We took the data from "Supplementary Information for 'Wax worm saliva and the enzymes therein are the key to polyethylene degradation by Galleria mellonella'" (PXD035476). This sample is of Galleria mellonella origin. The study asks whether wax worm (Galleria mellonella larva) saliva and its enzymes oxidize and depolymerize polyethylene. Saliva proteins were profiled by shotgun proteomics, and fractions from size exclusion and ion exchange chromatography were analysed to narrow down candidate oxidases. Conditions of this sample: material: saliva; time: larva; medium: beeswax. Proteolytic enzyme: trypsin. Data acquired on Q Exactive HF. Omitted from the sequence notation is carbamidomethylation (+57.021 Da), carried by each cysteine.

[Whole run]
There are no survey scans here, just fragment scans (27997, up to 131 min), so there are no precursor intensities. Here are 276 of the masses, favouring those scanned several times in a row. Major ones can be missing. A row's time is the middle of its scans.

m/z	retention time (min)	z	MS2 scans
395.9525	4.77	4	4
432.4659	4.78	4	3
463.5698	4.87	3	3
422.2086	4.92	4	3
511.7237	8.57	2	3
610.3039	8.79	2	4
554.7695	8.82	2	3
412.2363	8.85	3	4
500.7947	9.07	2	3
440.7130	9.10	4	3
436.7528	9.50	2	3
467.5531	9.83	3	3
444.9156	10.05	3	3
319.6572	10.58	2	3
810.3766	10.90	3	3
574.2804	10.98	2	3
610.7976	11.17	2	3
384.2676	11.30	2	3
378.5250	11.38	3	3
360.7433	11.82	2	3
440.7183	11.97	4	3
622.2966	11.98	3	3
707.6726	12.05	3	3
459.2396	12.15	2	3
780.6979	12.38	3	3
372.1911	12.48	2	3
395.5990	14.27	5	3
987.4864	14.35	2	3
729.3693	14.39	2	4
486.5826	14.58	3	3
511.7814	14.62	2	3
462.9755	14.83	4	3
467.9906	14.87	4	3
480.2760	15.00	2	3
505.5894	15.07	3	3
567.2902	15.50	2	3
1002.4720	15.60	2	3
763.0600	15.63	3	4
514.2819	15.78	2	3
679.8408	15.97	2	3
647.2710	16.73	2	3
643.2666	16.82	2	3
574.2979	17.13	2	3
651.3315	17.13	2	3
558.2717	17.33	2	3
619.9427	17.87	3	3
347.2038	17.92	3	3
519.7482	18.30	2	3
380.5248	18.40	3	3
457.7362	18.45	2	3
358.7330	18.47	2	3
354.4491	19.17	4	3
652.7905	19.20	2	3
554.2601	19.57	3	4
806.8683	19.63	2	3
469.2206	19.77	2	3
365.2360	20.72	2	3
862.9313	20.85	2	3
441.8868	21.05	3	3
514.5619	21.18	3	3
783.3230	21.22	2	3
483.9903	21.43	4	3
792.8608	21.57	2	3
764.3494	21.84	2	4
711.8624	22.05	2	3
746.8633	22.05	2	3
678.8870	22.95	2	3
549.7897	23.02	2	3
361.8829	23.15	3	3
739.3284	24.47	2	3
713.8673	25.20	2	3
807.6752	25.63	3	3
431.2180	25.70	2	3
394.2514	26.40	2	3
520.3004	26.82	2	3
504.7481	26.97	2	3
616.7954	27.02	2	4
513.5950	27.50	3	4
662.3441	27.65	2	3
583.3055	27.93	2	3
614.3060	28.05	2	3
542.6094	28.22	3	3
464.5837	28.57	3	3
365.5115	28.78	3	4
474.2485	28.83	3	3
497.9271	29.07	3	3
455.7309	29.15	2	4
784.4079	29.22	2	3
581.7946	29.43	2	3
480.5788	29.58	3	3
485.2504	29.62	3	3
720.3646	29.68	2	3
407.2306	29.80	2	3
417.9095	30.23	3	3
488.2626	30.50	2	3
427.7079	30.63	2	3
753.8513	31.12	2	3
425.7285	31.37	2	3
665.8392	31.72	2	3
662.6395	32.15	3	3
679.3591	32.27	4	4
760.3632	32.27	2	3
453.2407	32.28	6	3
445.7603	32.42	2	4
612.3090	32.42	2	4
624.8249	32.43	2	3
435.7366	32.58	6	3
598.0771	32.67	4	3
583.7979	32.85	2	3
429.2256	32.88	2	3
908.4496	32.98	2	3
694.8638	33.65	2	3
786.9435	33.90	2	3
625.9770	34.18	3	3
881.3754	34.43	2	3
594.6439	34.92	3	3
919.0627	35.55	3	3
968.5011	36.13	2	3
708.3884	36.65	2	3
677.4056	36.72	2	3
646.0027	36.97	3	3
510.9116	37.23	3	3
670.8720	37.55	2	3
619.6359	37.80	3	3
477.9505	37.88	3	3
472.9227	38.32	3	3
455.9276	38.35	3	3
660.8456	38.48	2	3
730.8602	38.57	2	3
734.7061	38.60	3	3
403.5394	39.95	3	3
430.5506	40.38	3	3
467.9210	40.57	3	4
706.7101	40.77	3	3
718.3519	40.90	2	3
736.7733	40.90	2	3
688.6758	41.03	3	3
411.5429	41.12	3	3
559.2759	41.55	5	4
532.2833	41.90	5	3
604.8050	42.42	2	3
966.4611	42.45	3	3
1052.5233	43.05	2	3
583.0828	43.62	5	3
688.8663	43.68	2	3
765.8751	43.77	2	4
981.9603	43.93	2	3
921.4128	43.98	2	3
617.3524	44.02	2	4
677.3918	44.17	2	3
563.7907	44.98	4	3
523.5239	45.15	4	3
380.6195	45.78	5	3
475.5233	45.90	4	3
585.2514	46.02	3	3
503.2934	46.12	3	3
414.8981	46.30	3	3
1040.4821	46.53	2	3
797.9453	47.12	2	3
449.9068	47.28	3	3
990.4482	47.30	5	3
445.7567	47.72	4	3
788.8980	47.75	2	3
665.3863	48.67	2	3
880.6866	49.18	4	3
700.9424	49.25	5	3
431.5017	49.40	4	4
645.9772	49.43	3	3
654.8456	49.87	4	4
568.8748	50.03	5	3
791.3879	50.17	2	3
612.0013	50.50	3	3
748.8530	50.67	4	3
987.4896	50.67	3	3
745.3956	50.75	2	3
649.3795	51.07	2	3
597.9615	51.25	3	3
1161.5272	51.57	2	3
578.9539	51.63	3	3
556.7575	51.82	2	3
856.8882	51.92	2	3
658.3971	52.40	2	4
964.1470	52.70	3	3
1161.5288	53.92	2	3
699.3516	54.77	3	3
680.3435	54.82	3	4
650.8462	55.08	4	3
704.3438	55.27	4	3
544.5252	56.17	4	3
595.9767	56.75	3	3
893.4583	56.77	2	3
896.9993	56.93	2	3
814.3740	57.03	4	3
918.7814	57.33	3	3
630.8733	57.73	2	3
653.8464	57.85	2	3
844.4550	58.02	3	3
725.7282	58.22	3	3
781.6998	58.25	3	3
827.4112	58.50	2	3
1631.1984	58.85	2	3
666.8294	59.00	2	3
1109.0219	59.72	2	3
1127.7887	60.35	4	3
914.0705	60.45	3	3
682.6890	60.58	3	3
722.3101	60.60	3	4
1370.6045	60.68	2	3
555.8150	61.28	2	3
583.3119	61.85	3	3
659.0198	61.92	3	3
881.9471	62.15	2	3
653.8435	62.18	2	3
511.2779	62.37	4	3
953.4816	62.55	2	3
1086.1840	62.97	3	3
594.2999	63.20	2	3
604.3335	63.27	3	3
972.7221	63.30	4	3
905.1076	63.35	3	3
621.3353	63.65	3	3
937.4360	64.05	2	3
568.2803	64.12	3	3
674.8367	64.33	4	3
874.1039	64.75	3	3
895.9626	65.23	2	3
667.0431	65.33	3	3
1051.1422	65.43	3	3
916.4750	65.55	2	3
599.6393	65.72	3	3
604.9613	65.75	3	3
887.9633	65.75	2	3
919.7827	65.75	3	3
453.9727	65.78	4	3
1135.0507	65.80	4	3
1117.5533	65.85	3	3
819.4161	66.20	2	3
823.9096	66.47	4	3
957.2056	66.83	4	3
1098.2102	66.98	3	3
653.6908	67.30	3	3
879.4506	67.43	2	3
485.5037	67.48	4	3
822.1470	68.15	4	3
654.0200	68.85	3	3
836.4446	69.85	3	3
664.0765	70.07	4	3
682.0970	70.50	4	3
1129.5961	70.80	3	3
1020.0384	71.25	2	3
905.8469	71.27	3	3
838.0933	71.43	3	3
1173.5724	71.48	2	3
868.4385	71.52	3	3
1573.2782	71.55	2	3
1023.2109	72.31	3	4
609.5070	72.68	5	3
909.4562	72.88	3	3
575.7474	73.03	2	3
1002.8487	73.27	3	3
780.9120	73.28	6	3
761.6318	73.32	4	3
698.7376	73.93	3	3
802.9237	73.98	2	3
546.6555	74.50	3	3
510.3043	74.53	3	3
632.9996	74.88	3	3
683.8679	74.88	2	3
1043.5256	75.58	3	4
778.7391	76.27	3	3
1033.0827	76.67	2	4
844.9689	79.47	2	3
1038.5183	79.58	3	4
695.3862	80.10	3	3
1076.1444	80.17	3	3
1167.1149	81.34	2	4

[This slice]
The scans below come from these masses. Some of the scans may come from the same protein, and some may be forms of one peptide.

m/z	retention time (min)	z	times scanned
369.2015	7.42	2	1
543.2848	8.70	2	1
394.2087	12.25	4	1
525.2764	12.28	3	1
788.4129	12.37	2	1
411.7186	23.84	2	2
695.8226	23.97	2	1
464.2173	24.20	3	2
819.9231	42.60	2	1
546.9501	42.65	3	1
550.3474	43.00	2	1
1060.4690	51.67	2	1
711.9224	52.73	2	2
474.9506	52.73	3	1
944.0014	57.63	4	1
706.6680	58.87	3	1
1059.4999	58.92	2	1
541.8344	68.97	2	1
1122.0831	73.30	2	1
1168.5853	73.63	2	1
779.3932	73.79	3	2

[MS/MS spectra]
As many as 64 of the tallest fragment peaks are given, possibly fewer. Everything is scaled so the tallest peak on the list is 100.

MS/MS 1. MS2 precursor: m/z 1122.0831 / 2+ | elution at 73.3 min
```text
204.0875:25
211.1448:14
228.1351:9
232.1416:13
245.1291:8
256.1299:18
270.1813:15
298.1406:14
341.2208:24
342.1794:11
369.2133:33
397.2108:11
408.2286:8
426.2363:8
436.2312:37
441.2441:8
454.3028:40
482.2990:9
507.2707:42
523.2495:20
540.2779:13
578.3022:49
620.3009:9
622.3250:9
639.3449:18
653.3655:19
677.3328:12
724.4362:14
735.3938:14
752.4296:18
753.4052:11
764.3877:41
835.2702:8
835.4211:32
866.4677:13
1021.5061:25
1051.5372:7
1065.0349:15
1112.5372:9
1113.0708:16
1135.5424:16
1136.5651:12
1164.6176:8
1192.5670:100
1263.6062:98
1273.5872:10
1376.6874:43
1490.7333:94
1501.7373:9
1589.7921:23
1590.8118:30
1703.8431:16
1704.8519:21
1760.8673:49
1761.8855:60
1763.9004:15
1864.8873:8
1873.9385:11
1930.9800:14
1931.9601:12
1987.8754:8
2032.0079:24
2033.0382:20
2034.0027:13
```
Possible sequences: {"LPTGLGNVNLAGNWAWAAGFGR selected as M+1": "very high"}
From: Collagenase-like (LOC113519300, A0ABM3N6K4)
Labelled peaks: {"1192.5670": "y11", "1263.6062": "y12", "1490.7333": "y14", "1761.8855": "y17 iso1", "1760.8673": "y17", "578.3022": "y6", "1376.6874": "y13", "507.2707": "y5", "764.3877": "y7", "454.3028": "a5", "436.2312": "y4", "369.2133": "b4", "835.4211": "y8", "1021.5061": "y9", "2032.0079": "y20", "341.2208": "a4", "1589.7921": "y15", "1704.8519": "y16 iso1", "653.3655": "b7", "752.4296": "b8", "256.1299": "PTG internal", "1113.0708": "parent-NH3++", "1703.8431": "y16", "1135.5424": "y10", "1065.0349": "y21++", "211.1448": "b2", "1930.9800": "y19", "735.3938": "b8-NH3", "724.4362": "a8", "866.4677": "b9", "540.2779": "PTGLGN internal", "232.1416": "y2", "342.1794": "GLGN internal", "1873.9385": "y18", "482.2990": "b5", "228.1351": "NL internal", "426.2363": "PTGLG internal", "441.2441": "NVNL internal"}

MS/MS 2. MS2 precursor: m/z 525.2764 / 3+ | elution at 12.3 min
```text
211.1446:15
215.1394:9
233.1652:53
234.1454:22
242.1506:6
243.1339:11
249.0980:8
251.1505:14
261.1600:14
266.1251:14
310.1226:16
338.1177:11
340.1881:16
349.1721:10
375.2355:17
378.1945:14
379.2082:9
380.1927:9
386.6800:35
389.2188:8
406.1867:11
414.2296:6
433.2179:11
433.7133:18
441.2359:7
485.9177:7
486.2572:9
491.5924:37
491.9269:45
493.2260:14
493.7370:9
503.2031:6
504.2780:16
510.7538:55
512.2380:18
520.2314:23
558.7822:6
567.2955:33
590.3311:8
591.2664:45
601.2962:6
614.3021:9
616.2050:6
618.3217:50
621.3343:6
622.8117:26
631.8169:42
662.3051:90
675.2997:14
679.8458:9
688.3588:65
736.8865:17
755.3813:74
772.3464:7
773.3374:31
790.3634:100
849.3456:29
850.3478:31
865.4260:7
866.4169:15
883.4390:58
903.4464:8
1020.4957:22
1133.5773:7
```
Possible sequences: {"TPLELHQHNESLR": "very high"}
From: N-acyl-aliphatic-L-amino acid amidohydrolase (LOC113517147, A0ABM3MVU0)
Labelled peaks: {"755.3813": "y6", "688.3588": "y11++", "883.4390": "y7", "510.7538": "y8++", "618.3217": "y5", "491.9269": "y12+++ iso1", "631.8169": "y10++", "491.5924": "y12+++", "567.2955": "y9++", "622.8117": "y10-H2O++", "1020.4957": "y8", "433.7133": "y7-NH3++", "736.8865": "y12++", "375.2355": "y3", "340.1881": "PLE internal", "504.2780": "y4", "211.1446": "PL internal", "866.4169": "y7-NH3", "378.1945": "y6++", "251.1505": "LH internal", "266.1251": "HQ internal", "433.2179": "y7-H2O++", "243.1339": "LE internal", "679.8458": "y11-NH3++", "380.1927": "ELH internal", "215.1394": "LE-CO internal", "379.2082": "LHQ internal", "590.3311": "PLELH internal", "865.4260": "y7-H2O", "1133.5773": "y9", "441.2359": "b4", "558.7822": "y9-NH3++", "601.2962": "y5-NH3"}
Apparently also in the isolation window: FLQAANACR, charge 2, m/z 525.76; its peaks: b2 261.1600, b3 389.2188, y3 406.1867, y4 520.2314, y5 591.2664, y6 662.3051, y7 790.3634, y8 903.4464

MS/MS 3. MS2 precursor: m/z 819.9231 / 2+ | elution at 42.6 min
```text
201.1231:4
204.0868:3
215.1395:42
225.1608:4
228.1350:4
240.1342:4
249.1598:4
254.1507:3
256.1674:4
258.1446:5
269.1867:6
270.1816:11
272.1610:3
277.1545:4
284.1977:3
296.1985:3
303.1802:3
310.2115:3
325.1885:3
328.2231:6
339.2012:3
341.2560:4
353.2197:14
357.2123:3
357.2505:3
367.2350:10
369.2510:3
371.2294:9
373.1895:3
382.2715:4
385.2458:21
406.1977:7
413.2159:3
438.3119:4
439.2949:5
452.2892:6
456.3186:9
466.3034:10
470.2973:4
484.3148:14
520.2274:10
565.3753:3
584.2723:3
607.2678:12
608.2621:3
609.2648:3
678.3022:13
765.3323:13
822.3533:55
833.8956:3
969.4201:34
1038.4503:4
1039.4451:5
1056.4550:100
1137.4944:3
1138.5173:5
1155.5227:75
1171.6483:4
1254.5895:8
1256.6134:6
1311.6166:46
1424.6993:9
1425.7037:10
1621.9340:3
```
Possible sequences: {"TLIGVVSFGSASGCQR": "very high"}
From: a variant or close relative of Collagenase-like (LOC113519300, A0ABM3N6K4)
Labelled peaks: {"1056.4550": "y10", "1155.5227": "y11", "822.3533": "y8", "1311.6166": "y13", "215.1395": "b2", "969.4201": "y9", "385.2458": "b4", "484.3148": "b5", "678.3022": "y6", "765.3323": "y7", "607.2678": "y5", "270.1816": "IGV internal", "1425.7037": "y14 iso1", "520.2274": "y4", "466.3034": "b5-H2O", "367.2350": "b4-H2O", "456.3186": "a5", "1424.6993": "y14", "1254.5895": "y12", "328.2231": "b3", "1038.4503": "y10-H2O", "256.1674": "GVV internal", "369.2510": "IGVV internal", "303.1802": "y2", "310.2115": "b3-H2O", "284.1977": "LIG internal", "565.3753": "b6-H2O", "357.2505": "a4"}

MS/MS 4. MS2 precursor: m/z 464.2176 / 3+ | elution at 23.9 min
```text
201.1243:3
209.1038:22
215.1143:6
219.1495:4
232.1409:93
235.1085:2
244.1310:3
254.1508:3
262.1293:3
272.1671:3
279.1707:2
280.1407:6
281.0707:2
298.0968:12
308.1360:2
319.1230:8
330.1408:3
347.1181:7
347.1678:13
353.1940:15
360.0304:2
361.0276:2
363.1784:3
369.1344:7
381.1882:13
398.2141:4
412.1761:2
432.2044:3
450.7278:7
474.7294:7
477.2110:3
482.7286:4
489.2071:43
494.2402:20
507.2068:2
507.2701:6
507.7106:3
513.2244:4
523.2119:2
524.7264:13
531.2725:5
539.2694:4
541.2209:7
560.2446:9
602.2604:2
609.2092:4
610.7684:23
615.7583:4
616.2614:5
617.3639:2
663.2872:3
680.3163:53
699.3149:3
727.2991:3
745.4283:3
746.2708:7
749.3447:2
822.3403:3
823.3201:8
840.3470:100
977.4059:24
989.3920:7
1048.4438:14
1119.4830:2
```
Possible sequences: {"AVTAAHCWFDGR": "very high"}
From: Collagenase-like (LOC113519300, A0ABM3N6K4)
Labelled peaks: {"840.3470": "y6", "232.1409": "y2", "680.3163": "y5", "489.2071": "y7++", "977.4059": "y7", "610.7684": "y10++", "209.1038": "AH internal", "494.2402": "y4", "1048.4438": "y8", "347.1678": "y3", "524.7264": "y8++", "381.1882": "TAAH internal", "298.0968": "HC internal", "560.2446": "y9++", "319.1230": "CW-CO internal", "823.3201": "y6-NH3", "369.1344": "AHC internal", "347.1181": "CW internal", "280.1407": "AAH internal", "215.1143": "y2-NH3", "254.1508": "b3-H2O", "201.1243": "VT internal", "822.3403": "y6-H2O", "663.2872": "y5-NH3", "244.1310": "TAA internal", "477.2110": "y4-NH3", "330.1408": "y3-NH3", "602.2604": "y10-NH3++", "1119.4830": "y9"}

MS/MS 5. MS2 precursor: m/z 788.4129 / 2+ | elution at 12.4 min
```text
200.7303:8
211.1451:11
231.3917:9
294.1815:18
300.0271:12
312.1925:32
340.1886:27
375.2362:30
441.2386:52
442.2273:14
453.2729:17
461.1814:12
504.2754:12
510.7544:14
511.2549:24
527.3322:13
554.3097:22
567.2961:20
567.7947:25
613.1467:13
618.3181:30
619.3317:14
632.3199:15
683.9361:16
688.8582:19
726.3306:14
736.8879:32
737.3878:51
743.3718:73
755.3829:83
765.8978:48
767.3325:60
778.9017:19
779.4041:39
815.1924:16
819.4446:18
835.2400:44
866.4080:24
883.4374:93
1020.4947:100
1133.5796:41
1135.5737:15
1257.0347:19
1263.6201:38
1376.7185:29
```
Possible sequences: {"TPLELHQHNESLR selected as M+2": "very high"}
From: N-acyl-aliphatic-L-amino acid amidohydrolase (LOC113517147, A0ABM3MVU0)
Labelled peaks: {"1020.4947": "y8", "883.4374": "y7", "755.3829": "y6", "441.2386": "b4", "737.3878": "y12++ iso1", "1133.5796": "y9", "779.4041": "parent-NH3++ iso1", "312.1925": "b3", "736.8879": "y12++", "375.2362": "y3", "618.3181": "y5", "340.1886": "PLE internal", "567.7947": "y9++ iso1", "511.2549": "y8++ iso1", "866.4080": "y7-NH3", "554.3097": "b5", "567.2961": "y9++", "778.9017": "parent-NH3++", "819.4446": "b7", "294.1815": "b3-H2O", "453.2729": "PLEL internal", "510.7544": "y8++", "442.2273": "y7++", "504.2754": "y4", "211.1451": "PL internal"}

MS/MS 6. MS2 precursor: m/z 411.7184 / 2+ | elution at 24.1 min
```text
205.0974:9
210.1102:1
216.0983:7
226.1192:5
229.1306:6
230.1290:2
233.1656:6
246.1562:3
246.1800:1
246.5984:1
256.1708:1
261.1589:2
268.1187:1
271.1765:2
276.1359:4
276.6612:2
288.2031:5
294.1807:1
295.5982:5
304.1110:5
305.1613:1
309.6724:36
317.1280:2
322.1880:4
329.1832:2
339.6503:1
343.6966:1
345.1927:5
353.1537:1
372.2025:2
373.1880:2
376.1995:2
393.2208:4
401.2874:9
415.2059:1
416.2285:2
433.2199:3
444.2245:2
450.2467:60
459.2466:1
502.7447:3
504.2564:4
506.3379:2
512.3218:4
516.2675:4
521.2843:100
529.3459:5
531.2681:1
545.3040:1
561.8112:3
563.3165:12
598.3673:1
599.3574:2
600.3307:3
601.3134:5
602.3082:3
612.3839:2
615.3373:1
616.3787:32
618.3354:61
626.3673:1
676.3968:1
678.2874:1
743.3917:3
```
Possible sequences: {"GFPAGFAR": "very high"}
From: a variant or close relative of Collagenase-like (LOC113519300, A0ABM3N6K4)
Labelled peaks: {"521.2843": "y5", "618.3354": "y6", "450.2467": "y4", "309.6724": "y6++", "205.0974": "b2", "229.1306": "y2-NH3", "345.1927": "a4", "601.3134": "y6-NH3", "226.1192": "PAG internal", "276.1359": "AGF internal", "393.2208": "y3", "504.2564": "y5-NH3", "433.2199": "y4-NH3", "246.1562": "y2", "373.1880": "b4", "444.2245": "PAGFA internal", "376.1995": "y3-NH3"}

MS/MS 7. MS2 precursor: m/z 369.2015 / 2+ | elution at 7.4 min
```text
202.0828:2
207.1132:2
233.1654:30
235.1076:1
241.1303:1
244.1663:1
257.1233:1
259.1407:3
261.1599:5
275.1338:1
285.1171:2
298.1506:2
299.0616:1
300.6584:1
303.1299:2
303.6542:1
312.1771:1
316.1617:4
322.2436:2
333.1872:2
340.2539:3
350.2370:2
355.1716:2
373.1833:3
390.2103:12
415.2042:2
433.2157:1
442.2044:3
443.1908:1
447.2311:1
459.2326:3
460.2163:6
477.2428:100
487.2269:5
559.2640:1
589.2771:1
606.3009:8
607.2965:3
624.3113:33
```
Possible sequences: {"LFSGGTR": "very high"}
From: Collagenase-like (LOC113519300, A0ABM3N6K4)
Labelled peaks: {"477.2428": "y5", "624.3113": "y6", "233.1654": "a2", "390.2103": "y4", "606.3009": "y6-H2O", "460.2163": "y5-NH3", "261.1599": "b2", "316.1617": "y3-NH3", "259.1407": "y2-NH3", "459.2326": "y5-H2O", "373.1833": "y4-NH3", "333.1872": "y3", "303.1299": "SGGT internal", "207.1132": "FS-CO internal", "202.0828": "SGG internal", "303.6542": "y6-H2O++", "235.1076": "FS internal"}

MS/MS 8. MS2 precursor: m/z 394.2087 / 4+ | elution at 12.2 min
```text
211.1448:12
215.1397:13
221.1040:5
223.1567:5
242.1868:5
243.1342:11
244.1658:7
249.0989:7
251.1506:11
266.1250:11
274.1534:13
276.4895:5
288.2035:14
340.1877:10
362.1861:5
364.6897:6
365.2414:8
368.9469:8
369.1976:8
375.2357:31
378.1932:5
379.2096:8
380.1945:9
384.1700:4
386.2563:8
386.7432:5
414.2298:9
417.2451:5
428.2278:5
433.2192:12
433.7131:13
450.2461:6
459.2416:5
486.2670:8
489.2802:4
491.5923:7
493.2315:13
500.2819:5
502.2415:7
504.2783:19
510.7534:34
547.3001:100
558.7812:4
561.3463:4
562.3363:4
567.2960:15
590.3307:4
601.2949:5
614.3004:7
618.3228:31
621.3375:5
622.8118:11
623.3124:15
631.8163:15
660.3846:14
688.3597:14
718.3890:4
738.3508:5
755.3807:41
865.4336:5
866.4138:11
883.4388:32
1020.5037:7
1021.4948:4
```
Same neutral mass as scan 2, in a different charge state and at about the same time. Shared peaks include scan 2's y6++, y7, y8, y8++, y9++, y10++, y11++ and y12+++.
Possible sequences: {"TPLELHQHNESLR": "very high"}
From: N-acyl-aliphatic-L-amino acid amidohydrolase (LOC113517147, A0ABM3MVU0)
Labelled peaks: {"755.3807": "y6", "510.7534": "y8++", "883.4388": "y7", "375.2357": "y3", "618.3228": "y5", "504.2783": "y4", "567.2960": "y9++", "623.3124": "y10-H2O++ iso1", "631.8163": "y10++", "288.2035": "y2", "688.3597": "y11++", "215.1397": "LE-CO internal", "433.7131": "y7-NH3++", "433.2192": "y7-H2O++", "211.1448": "PL internal", "243.1342": "LE internal", "251.1506": "LH internal", "866.4138": "y7-NH3", "622.8118": "y10-H2O++", "266.1250": "HQ internal", "340.1877": "PLE internal", "380.1945": "ELH internal", "368.9469": "y12++++", "379.2096": "LHQ internal", "369.1976": "y12++++ iso1", "486.2670": "y4-H2O", "491.5923": "y12+++", "1020.5037": "y8", "502.2415": "y8-NH3++", "738.3508": "y6-NH3", "865.4336": "y7-H2O", "601.2949": "y5-NH3", "378.1932": "y6++", "459.2416": "y11+++", "223.1567": "LH-CO internal", "590.3307": "PLELH internal", "718.3890": "PLELHQ internal", "558.7812": "y9-NH3++"}

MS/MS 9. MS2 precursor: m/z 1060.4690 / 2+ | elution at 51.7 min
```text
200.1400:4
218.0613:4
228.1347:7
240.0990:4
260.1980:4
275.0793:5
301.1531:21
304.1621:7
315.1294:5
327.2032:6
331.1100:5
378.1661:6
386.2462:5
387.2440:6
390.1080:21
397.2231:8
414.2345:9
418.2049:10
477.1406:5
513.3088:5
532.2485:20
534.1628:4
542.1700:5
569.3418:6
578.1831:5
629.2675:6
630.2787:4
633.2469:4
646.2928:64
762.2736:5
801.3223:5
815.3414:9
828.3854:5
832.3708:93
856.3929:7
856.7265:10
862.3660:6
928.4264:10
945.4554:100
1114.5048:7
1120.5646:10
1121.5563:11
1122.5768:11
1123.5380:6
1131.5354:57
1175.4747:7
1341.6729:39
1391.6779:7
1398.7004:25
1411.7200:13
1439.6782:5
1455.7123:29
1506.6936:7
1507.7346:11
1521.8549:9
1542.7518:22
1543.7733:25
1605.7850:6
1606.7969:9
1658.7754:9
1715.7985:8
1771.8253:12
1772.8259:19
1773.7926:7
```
Possible sequences: {"STCGGDSGGPLWLWNNNER": "very high"}
From: a variant or close relative of Collagenase-like (LOC113519300, A0ABM3N6K4)
Labelled peaks: {"945.4554": "y7", "832.3708": "y6", "646.2928": "y5", "1131.5354": "y8", "1341.6729": "y10", "1455.7123": "y12", "1398.7004": "y11", "1542.7518": "y13", "390.1080": "CGGD internal", "532.2485": "y4", "1772.8259": "y16 iso1", "1771.8253": "y16", "418.2049": "y3", "928.4264": "y7-NH3", "815.3414": "y6-NH3", "397.2231": "PLW internal", "304.1621": "y2", "1114.5048": "y8-NH3", "1175.4747": "b12", "629.2675": "y5-NH3", "331.1100": "b3-H2O", "275.0793": "CGG internal", "578.1831": "b6", "218.0613": "CG internal"}

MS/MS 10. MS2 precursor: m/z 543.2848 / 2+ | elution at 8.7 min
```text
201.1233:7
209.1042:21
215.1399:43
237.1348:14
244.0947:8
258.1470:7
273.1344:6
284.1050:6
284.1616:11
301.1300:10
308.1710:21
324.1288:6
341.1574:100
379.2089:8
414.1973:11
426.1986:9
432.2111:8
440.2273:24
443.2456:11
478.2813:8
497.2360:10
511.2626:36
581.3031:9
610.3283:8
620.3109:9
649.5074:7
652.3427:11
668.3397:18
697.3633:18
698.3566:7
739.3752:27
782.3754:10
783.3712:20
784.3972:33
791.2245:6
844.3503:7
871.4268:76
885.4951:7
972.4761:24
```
Possible sequences: {"ITSSSVAVHAN": "very high"}
From: Collagenase-like (LOC113519300, A0ABM3N6K4)
Labelled peaks: {"341.1574": "y3", "871.4268": "y9", "215.1399": "b2", "511.2626": "y5", "784.3972": "y8", "972.4761": "y10", "440.2273": "y4", "308.1710": "AVH internal", "209.1042": "HA internal", "697.3633": "y7", "237.1348": "VH internal", "284.1616": "b3-H2O", "379.2089": "AVHA internal", "610.3283": "y6", "258.1470": "SVA internal", "324.1288": "y3-NH3"}

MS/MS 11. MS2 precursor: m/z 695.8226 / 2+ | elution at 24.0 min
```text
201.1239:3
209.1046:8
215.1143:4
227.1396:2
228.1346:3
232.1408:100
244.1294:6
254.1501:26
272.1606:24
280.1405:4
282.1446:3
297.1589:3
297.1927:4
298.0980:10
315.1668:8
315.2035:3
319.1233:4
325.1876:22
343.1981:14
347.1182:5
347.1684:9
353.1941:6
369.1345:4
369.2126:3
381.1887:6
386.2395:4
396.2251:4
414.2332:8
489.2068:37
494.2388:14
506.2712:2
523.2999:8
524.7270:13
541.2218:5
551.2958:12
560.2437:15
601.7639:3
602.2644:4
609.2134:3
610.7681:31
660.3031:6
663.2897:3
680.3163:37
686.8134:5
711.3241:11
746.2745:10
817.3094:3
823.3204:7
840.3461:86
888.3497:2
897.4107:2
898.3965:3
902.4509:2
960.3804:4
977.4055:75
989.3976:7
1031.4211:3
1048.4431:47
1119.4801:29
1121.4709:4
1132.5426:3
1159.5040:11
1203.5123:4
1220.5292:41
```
The same neutral mass as scan 4, at another charge and at about the same time. The peaks in common include that scan's y6, y7, y7++, y8, y8++, y9, y9++ and y10++.
Possible sequences: {"AVTAAHCWFDGR": "very high"}
From: Collagenase-like (LOC113519300, A0ABM3N6K4)
Labelled peaks: {"232.1408": "y2", "840.3461": "y6", "977.4055": "y7", "1048.4431": "y8", "1220.5292": "y10", "489.2068": "y7++", "680.3163": "y5", "610.7681": "y10++", "1119.4801": "y9", "254.1501": "b3-H2O", "272.1606": "b3", "325.1876": "b4-H2O", "560.2437": "y9++", "494.2388": "y4", "343.1981": "b4", "524.7270": "y8++", "551.2958": "b6", "1159.5040": "b10", "711.3241": "b7", "298.0980": "HC internal", "347.1684": "y3", "523.2999": "a6", "414.2332": "b5", "209.1046": "AH internal", "823.3204": "y6-NH3", "660.3031": "y11++", "244.1294": "TAA internal", "381.1887": "TAAH internal", "686.8134": "parent-H2O++", "347.1182": "CW internal", "386.2395": "a5", "960.3804": "y7-NH3", "369.1345": "AHC internal", "602.2644": "y10-H2O++ iso1", "215.1143": "y2-NH3", "396.2251": "b5-H2O", "1203.5123": "y10-NH3", "280.1405": "AAH internal", "319.1233": "CW-CO internal", "601.7639": "y10-H2O++", "663.2897": "y5-NH3", "201.1239": "VT internal", "609.2134": "CWFD internal", "1031.4211": "y8-NH3", "315.2035": "a4", "897.4107": "b8"}

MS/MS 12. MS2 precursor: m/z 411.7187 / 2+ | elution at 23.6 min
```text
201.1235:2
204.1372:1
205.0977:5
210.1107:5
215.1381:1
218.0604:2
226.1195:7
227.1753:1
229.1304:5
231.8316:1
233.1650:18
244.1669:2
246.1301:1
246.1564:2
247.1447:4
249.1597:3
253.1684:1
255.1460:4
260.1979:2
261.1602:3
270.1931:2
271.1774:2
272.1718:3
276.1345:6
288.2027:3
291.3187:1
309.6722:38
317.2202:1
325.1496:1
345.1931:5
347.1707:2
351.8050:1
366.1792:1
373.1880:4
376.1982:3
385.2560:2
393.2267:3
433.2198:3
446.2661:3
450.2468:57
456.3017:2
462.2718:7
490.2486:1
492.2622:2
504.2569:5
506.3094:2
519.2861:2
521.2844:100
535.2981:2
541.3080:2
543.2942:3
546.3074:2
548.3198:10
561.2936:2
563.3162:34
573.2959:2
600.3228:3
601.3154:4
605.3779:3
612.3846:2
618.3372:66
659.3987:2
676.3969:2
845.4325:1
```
Same precursor as scan 6. Shared peaks include scan 6's b2, b4, y2, y3, y4, y5, y6 and y6++.
Possible sequences: {"GFPAGFAR": "very high"}
From: a variant or close relative of Collagenase-like (LOC113519300, A0ABM3N6K4)
Labelled peaks: {"521.2844": "y5", "618.3372": "y6", "450.2468": "y4", "309.6722": "y6++", "226.1195": "PAG internal", "276.1345": "AGF internal", "345.1931": "a4", "504.2569": "y5-NH3", "205.0977": "b2", "229.1304": "y2-NH3", "601.3154": "y6-NH3", "373.1880": "b4", "393.2267": "y3", "433.2198": "y4-NH3", "376.1982": "y3-NH3", "246.1564": "y2", "347.1707": "AGFA internal"}

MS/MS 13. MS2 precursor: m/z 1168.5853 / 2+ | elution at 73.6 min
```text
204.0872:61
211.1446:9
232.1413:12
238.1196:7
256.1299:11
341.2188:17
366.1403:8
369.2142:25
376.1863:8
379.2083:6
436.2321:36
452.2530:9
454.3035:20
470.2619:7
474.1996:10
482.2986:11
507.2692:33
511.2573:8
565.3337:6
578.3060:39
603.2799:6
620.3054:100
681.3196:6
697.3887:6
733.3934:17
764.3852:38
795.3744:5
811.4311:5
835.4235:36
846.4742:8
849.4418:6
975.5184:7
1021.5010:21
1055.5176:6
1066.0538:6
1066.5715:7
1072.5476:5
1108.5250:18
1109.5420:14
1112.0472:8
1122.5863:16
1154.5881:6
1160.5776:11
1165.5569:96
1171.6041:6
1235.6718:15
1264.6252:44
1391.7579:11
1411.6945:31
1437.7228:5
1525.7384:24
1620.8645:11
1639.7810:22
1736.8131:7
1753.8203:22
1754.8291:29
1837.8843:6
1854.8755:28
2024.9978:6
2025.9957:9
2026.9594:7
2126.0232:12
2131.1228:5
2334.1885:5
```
Possible sequences: {"LPTGLTNNNFVGSWAWAAGFGR": "very high"}
From: a variant or close relative of Collagenase-like (LOC113519300, A0ABM3N6K4)
Labelled peaks: {"1165.5569": "y11", "1264.6252": "y12", "578.3060": "y6", "764.3852": "y7", "835.4235": "y8", "436.2321": "y4", "507.2692": "y5", "1411.6945": "y13", "1754.8291": "y16 iso1", "1854.8755": "y17", "369.2142": "b4", "1525.7384": "y14", "1753.8203": "y16", "1639.7810": "y15", "1021.5010": "y9", "454.3035": "a5", "1108.5250": "y10", "341.2188": "a4", "2126.0232": "y20", "232.1413": "y2", "256.1299": "PTG internal", "482.2986": "b5", "211.1446": "b2", "1112.0472": "y21++", "238.1196": "PTG-H2O internal", "470.2619": "PTGLT internal", "379.2083": "y3", "1154.5881": "b11-NH3", "1171.6041": "b11", "1055.5176": "b10-NH3", "565.3337": "b6-H2O", "697.3887": "b7", "811.4311": "b8", "1072.5476": "b10"}

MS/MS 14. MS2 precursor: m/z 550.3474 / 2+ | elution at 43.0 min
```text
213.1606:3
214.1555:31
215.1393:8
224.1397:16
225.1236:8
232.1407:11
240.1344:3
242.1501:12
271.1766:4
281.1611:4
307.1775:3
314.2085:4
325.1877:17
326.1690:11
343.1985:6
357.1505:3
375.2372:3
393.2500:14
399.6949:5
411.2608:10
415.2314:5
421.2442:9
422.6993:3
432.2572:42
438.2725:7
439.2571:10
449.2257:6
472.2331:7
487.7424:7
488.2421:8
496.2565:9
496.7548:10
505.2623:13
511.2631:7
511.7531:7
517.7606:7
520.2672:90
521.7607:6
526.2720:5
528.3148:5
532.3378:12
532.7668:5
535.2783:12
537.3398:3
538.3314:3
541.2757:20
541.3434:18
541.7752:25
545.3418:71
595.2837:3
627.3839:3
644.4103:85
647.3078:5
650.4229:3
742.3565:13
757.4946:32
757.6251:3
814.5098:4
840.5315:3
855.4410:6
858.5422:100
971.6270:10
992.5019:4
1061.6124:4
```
Possible sequences: {"QLTIVLGSLR": "very high"}
From: Collagenase-like (LOC113519300, A0ABM3N6K4)
Labelled peaks: {"858.5422": "y8", "644.4103": "y6", "545.3418": "y5", "432.2572": "y4", "757.4946": "y7", "214.1555": "a2", "541.3434": "parent-H2O++", "325.1877": "b3-H2O", "224.1397": "b2-H2O", "242.1501": "b2", "326.1690": "b3-NH3", "439.2571": "b4-NH3", "971.6270": "y9", "215.1393": "LT internal", "225.1236": "b2-NH3", "438.2725": "b4-H2O", "343.1985": "b3", "415.2314": "y4-NH3", "528.3148": "y5-NH3", "271.1766": "y2-NH3", "314.2085": "TIV internal", "840.5315": "y8-H2O", "375.2372": "y3", "627.3839": "y6-NH3", "537.3398": "b5-H2O", "213.1606": "IV internal", "650.4229": "b6-H2O"}

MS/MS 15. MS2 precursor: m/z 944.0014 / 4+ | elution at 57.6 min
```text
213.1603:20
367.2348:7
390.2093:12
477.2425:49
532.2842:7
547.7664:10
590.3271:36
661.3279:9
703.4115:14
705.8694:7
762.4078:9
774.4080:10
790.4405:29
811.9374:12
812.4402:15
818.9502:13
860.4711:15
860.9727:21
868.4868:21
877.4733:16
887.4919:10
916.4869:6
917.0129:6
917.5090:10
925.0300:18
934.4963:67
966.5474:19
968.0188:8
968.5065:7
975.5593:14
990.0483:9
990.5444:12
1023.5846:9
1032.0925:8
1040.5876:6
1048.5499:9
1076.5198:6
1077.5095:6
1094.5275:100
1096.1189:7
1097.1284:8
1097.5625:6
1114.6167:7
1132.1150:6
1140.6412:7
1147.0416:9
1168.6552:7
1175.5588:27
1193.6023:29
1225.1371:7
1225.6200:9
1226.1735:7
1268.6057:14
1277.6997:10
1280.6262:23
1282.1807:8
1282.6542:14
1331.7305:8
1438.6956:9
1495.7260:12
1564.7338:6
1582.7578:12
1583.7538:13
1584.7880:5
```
Possible sequences: {"IVGGSAAALGNHPHLGGLLITLQSGGTSVCGSSLLSNTR": "very high"}
From: Collagenase-like (LOC113519300, A0ABM3N6K4)
Labelled peaks: {"1094.5275": "y10", "934.4963": "y9", "477.2425": "y4", "590.3271": "y5", "790.4405": "y7", "1193.6023": "y11", "1280.6262": "y12", "868.4868": "b19++", "213.1603": "b2", "966.5474": "b21-H2O++", "925.0300": "b20++", "877.4733": "y8", "812.4402": "b18++ iso1", "703.4115": "y6", "975.5593": "b21++", "1282.6542": "b14", "1583.7538": "y16 iso1", "390.2093": "y3", "1582.7578": "y16", "1495.7260": "y15", "811.9374": "b18++", "547.7664": "y10++", "1048.5499": "b12", "1023.5846": "b22-NH3++", "1438.6956": "y14", "1282.1807": "b28-NH3++", "1032.0925": "b22++", "1331.7305": "b29-NH3++", "1096.1189": "b23++", "1076.5198": "y10-H2O", "1564.7338": "y16-H2O", "916.4869": "y9-H2O", "1077.5095": "y10-NH3"}

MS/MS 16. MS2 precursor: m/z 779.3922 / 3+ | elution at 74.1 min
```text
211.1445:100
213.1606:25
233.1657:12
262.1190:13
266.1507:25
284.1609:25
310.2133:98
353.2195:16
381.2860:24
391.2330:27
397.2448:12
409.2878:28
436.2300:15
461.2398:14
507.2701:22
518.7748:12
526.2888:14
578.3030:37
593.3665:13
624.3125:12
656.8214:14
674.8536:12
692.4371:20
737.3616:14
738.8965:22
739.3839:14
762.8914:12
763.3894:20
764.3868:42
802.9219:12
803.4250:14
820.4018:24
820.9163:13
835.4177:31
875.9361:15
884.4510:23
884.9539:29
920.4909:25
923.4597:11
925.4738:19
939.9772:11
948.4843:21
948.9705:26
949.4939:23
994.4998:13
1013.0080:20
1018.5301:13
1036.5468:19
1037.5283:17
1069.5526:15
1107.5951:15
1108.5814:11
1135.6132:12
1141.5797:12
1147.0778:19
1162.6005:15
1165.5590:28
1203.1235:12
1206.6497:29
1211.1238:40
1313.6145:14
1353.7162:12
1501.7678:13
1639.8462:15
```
Same neutral mass as scan 13, in a different charge state and at about the same time. Recurring here: scan 13's b2, y4, y5, y6, y7, y8 and y11.
Possible sequences: {"LPTGLTNNNFVGSWAWAAGFGR": "high"}
From: a variant or close relative of Collagenase-like (LOC113519300, A0ABM3N6K4)
Labelled peaks: {"211.1445": "b2", "764.3868": "y7", "578.3030": "y6", "835.4177": "y8", "1165.5590": "y11", "820.4018": "y15++", "507.2701": "y5", "1013.0080": "y19++", "925.4738": "b9", "436.2300": "y4", "262.1190": "GFG internal", "1501.7678": "b14", "624.3125": "y12-NH3++"}

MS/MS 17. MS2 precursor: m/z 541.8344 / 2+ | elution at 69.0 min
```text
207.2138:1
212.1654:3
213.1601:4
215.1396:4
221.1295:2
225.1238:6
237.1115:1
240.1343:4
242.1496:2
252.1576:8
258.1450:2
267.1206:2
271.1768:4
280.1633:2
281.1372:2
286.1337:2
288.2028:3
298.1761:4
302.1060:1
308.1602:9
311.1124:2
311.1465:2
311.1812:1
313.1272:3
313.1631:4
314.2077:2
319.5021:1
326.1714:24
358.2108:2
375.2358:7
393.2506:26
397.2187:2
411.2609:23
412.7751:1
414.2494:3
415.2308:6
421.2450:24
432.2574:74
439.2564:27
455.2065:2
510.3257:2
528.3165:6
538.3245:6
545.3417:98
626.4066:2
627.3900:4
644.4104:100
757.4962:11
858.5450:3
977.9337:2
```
Against scan 14, this peptide measures about 17.03 Da lighter. The peaks in common include scan 14's y3, y4, y5, y6, y7 and y8. Moved by the same mass: that scan's b2 to 225.1238, b3 to 326.1714.
Possible sequences: {"[-17.0265]-QLTIVLGSLR": "very high"}
From: Collagenase-like (LOC113519300, A0ABM3N6K4)
Labelled peaks: {"644.4104": "y6", "545.3417": "y5", "432.2574": "y4", "439.2564": "b4", "326.1714": "b3", "421.2450": "b4-H2O", "411.2609": "a4", "757.4962": "y7", "308.1602": "b3-H2O", "375.2358": "y3", "415.2308": "y4-NH3", "538.3245": "b5", "225.1238": "b2", "528.3165": "y5-NH3", "213.1601": "IV internal", "627.3900": "y6-NH3", "271.1768": "y2-NH3", "215.1396": "LT internal", "298.1761": "a3", "240.1343": "LGS-H2O internal", "288.2028": "y2", "858.5450": "y8", "414.2494": "y4-H2O", "358.2108": "y3-NH3", "258.1450": "LGS internal", "510.3257": "a5", "314.2077": "TIV internal"}

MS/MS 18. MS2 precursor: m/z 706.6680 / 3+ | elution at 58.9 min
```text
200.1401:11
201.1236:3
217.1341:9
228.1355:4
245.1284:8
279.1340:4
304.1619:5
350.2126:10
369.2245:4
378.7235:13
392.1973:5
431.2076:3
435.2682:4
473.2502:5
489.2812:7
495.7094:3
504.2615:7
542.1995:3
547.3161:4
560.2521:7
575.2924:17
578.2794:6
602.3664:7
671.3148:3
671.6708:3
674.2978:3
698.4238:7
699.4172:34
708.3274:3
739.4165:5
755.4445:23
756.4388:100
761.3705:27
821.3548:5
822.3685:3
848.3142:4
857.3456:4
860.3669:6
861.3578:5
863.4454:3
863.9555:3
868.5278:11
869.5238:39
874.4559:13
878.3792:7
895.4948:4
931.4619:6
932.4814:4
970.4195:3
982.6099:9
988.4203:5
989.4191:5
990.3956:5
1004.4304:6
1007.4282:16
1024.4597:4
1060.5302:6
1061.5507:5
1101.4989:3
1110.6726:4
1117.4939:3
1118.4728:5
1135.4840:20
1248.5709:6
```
Possible sequences: {"NICSGDSGGPLWLWASNQR": "high"}
From: a variant or close relative of Collagenase-like (LOC113519300, A0ABM3N6K4)
Labelled peaks: {"761.3705": "y6", "575.2924": "y5", "874.4559": "y7", "200.1401": "a2", "504.2615": "y4", "1060.5302": "y8", "228.1355": "b2", "848.3142": "b9"}

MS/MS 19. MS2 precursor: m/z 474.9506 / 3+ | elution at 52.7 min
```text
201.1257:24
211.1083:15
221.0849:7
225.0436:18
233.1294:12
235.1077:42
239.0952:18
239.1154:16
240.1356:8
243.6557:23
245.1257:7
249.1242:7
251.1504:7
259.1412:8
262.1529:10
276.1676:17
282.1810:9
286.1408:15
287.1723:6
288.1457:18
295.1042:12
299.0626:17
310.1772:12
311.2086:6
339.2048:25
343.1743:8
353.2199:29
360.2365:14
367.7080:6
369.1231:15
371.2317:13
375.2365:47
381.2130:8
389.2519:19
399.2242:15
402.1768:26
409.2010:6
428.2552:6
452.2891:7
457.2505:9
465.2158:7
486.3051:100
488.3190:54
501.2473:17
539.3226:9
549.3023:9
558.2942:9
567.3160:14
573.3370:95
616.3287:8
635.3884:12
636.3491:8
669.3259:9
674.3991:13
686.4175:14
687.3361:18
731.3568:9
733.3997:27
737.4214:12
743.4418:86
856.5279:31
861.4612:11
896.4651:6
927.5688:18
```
Possible sequences: {"EVGIPALGLSPITR": "very high"}
From: N-acyl-aliphatic-L-amino acid amidohydrolase (LOC113517147, A0ABM3MVU0)
Labelled peaks: {"486.3051": "y4", "573.3370": "y5", "743.4418": "y7", "856.5279": "y8", "339.2048": "GIPA internal", "201.1257": "a2", "243.6557": "y4++", "389.2519": "y3", "927.5688": "y9", "276.1676": "y2", "399.2242": "b4", "286.1408": "b3", "211.1083": "b2-H2O", "686.4175": "y6", "567.3160": "b6", "371.2317": "a4", "737.4214": "b8", "539.3226": "a6", "549.3023": "b6-H2O", "282.1810": "IPA internal", "381.2130": "b4-H2O", "259.1412": "y2-NH3", "452.2891": "PALGL internal", "287.1723": "y5++"}

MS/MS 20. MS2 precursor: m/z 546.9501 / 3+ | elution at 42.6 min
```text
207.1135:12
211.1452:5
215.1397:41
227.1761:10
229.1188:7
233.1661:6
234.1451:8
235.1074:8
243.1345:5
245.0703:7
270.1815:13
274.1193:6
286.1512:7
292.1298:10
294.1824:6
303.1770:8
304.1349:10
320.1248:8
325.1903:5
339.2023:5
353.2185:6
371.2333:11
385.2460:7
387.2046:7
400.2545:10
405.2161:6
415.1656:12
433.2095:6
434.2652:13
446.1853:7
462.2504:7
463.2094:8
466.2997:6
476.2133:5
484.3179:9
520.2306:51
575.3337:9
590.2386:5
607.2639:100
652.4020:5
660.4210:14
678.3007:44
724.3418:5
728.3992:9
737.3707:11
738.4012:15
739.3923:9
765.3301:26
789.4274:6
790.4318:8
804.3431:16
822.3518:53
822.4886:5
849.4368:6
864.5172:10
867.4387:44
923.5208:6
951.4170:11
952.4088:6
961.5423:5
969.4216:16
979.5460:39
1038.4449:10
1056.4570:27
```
Same neutral mass as scan 3, in a different charge state and at about the same time. Recurring here: scan 3's y2, y4, y5, y6, y7, y8, y9 and y10.
Possible sequences: {"TLIGVVSFGSASGCQR": "very high"}
From: a variant or close relative of Collagenase-like (LOC113519300, A0ABM3N6K4)
Labelled peaks: {"607.2639": "y5", "822.3518": "y8", "520.2306": "y4", "678.3007": "y6", "215.1397": "b2", "1056.4570": "y10", "765.3301": "y7", "804.3431": "y8-H2O", "969.4216": "y9", "270.1815": "IGV internal", "207.1135": "SF-CO internal", "951.4170": "y9-H2O", "304.1349": "y5++", "292.1298": "SFG internal", "1038.4449": "y10-H2O", "227.1761": "LI internal", "484.3179": "b5", "463.2094": "y3", "235.1074": "SF internal", "303.1770": "y2", "385.2460": "b4", "446.1853": "y3-NH3", "286.1512": "y2-NH3", "274.1193": "SFG-H2O internal", "466.2997": "b5-H2O", "476.2133": "y9-H2O++", "961.5423": "b10", "590.2386": "y5-NH3", "652.4020": "b7-H2O"}

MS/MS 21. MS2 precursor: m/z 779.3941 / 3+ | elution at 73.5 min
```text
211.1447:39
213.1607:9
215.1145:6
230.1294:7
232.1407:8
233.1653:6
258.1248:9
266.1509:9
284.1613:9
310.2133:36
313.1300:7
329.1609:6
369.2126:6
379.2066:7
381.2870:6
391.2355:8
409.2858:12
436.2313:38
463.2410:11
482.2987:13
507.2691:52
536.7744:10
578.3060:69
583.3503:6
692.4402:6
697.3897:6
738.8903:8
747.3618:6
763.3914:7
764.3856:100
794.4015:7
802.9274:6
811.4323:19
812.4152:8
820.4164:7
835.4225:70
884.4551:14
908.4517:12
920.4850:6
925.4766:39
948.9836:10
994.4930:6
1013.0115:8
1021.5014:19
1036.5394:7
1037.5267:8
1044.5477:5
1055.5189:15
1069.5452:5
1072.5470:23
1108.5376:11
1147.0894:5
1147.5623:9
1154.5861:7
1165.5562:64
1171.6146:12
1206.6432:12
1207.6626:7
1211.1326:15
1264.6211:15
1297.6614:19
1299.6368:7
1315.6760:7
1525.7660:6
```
Same neutral mass as scan 13, at another charge and at about the same time. Shared peaks include that scan's y5, y6, y7, y8, y9, y10, y11 and y12.
Possible sequences: {"LPTGLTNNNFVGSWAWAAGFGR": "very high"}
From: a variant or close relative of Collagenase-like (LOC113519300, A0ABM3N6K4)
Labelled peaks: {"764.3856": "y7", "835.4225": "y8", "578.3060": "y6", "1165.5562": "y11", "507.2691": "y5", "925.4766": "b9", "211.1447": "b2", "436.2313": "y4", "1072.5470": "b10", "1297.6614": "b13-H2O", "811.4323": "b8", "1021.5014": "y9", "1264.6211": "y12", "1055.5189": "b10-NH3", "482.2987": "b5", "908.4517": "b9-NH3", "1171.6146": "b11", "1108.5376": "y10", "258.1248": "WA internal", "232.1407": "y2", "230.1294": "WA-CO internal", "1315.6760": "b13", "1154.5861": "b11-NH3", "794.4015": "b8-NH3", "379.2066": "y3", "369.2126": "b4", "583.3503": "b6", "329.1609": "AWA internal", "215.1145": "y2-NH3", "747.3618": "y7-NH3", "697.3897": "b7", "1044.5477": "a10"}

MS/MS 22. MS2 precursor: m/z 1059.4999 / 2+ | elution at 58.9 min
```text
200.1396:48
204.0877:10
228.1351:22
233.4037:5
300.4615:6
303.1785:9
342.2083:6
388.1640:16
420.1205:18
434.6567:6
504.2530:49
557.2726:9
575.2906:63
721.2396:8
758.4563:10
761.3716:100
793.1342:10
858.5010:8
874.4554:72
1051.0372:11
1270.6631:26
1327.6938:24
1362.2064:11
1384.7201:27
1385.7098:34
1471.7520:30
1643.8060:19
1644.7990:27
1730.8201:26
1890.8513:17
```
The same neutral mass as scan 18, in a different charge state and at about the same time. Recurring here: scan 18's b2, y4, y5, y6 and y7.
Possible sequences: {"NICSGDSGGPLWLWASNQR": "very high"}
From: a variant or close relative of Collagenase-like (LOC113519300, A0ABM3N6K4)
Labelled peaks: {"761.3716": "y6", "874.4554": "y7", "575.2906": "y5", "504.2530": "y4", "200.1396": "a2", "1471.7520": "y13", "1384.7201": "y12", "1644.7990": "y15 iso1", "1730.8201": "y16", "1270.6631": "y10", "1327.6938": "y11", "228.1351": "b2", "1643.8060": "y15", "420.1205": "CSGD internal", "1890.8513": "y17", "388.1640": "b3", "557.2726": "y5-H2O", "303.1785": "y2"}

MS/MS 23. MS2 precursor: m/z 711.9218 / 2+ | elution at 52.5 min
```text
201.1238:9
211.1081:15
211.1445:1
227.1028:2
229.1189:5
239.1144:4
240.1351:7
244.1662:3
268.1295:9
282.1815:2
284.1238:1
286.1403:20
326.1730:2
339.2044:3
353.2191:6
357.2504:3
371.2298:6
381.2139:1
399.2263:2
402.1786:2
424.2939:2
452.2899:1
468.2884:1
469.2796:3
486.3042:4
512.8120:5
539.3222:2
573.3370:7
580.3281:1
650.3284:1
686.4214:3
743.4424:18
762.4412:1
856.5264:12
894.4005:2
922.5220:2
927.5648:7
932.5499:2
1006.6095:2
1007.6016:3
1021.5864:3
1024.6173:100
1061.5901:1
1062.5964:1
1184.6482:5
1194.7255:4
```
Same neutral mass as scan 19, at another charge and at about the same time. The peaks in common include that scan's b3, b4, y4, y5, y6, y7, y8 and y9.
Possible sequences: {"EVGIPALGLSPITR": "very high"}
From: N-acyl-aliphatic-L-amino acid amidohydrolase (LOC113517147, A0ABM3MVU0)
Labelled peaks: {"1024.6173": "y10", "286.1403": "b3", "743.4424": "y7", "211.1081": "b2-H2O", "856.5264": "y8", "201.1238": "a2", "268.1295": "b3-H2O", "927.5648": "y9", "573.3370": "y5", "371.2298": "a4", "229.1189": "b2", "512.8120": "y10++", "486.3042": "y4", "1194.7255": "y12", "686.4214": "y6", "469.2796": "y4-NH3", "339.2044": "GIPA internal", "282.1815": "IPA internal", "399.2263": "b4", "539.3222": "PALGLS internal", "1006.6095": "y10-H2O", "381.2139": "b4-H2O", "452.2899": "PALGL internal", "211.1445": "IP internal"}
Apparently also in the isolation window: THYVFTWILSR, charge 2, m/z 711.88; its peaks: b2 239.1144, b3 402.1786, y7 922.5220, y8 1021.5864, y9 1184.6482

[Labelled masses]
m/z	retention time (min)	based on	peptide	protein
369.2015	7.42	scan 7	LFSGGTR	Collagenase-like (A0ABM3N6K4)
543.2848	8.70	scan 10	ITSSSVAVHAN	Collagenase-like (A0ABM3N6K4)
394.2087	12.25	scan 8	TPLELHQHNESLR	N-acyl-aliphatic-L-amino acid amidohydrolase (A0ABM3MVU0)
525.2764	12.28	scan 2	TPLELHQHNESLR	N-acyl-aliphatic-L-amino acid amidohydrolase (A0ABM3MVU0)
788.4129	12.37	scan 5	TPLELHQHNESLR selected as M+2	N-acyl-aliphatic-L-amino acid amidohydrolase (A0ABM3MVU0)
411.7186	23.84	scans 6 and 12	GFPAGFAR	a variant or close relative of Collagenase-like (A0ABM3N6K4)
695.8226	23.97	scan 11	AVTAAHCWFDGR	Collagenase-like (A0ABM3N6K4)
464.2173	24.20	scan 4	AVTAAHCWFDGR	Collagenase-like (A0ABM3N6K4)
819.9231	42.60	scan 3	TLIGVVSFGSASGCQR	a variant or close relative of Collagenase-like (A0ABM3N6K4)
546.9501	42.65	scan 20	TLIGVVSFGSASGCQR	a variant or close relative of Collagenase-like (A0ABM3N6K4)
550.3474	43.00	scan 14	QLTIVLGSLR	Collagenase-like (A0ABM3N6K4)
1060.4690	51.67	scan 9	STCGGDSGGPLWLWNNNER	a variant or close relative of Collagenase-like (A0ABM3N6K4)
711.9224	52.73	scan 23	EVGIPALGLSPITR	N-acyl-aliphatic-L-amino acid amidohydrolase (A0ABM3MVU0)
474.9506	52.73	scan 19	EVGIPALGLSPITR	N-acyl-aliphatic-L-amino acid amidohydrolase (A0ABM3MVU0)
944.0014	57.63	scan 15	IVGGSAAALGNHPHLGGLLITLQSGGTSVCGSSLLSNTR	Collagenase-like (A0ABM3N6K4)
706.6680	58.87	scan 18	NICSGDSGGPLWLWASNQR	a variant or close relative of Collagenase-like (A0ABM3N6K4)
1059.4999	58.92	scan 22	NICSGDSGGPLWLWASNQR	a variant or close relative of Collagenase-like (A0ABM3N6K4)
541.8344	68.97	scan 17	[-17.0265]-QLTIVLGSLR	Collagenase-like (A0ABM3N6K4)
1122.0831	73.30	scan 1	LPTGLGNVNLAGNWAWAAGFGR selected as M+1	Collagenase-like (A0ABM3N6K4)
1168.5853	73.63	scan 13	LPTGLTNNNFVGSWAWAAGFGR	a variant or close relative of Collagenase-like (A0ABM3N6K4)
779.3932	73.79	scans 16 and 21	LPTGLTNNNFVGSWAWAAGFGR	a variant or close relative of Collagenase-like (A0ABM3N6K4)

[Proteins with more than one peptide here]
- Scans 1, 3, 4, 6, 7, 9, 10, 11, 12, 13, 14, 15, 16, 17, 18, 20, 21 and 22: 11 peptides of Collagenase-like (LOC113519300, A0ABM3N6K4) or of its close relatives.
- Scans 2, 5, 8, 19 and 23: 2 peptides of N-acyl-aliphatic-L-amino acid amidohydrolase (LOC113517147, A0ABM3MVU0). These scans cover residues 351-377 of its 399 residues.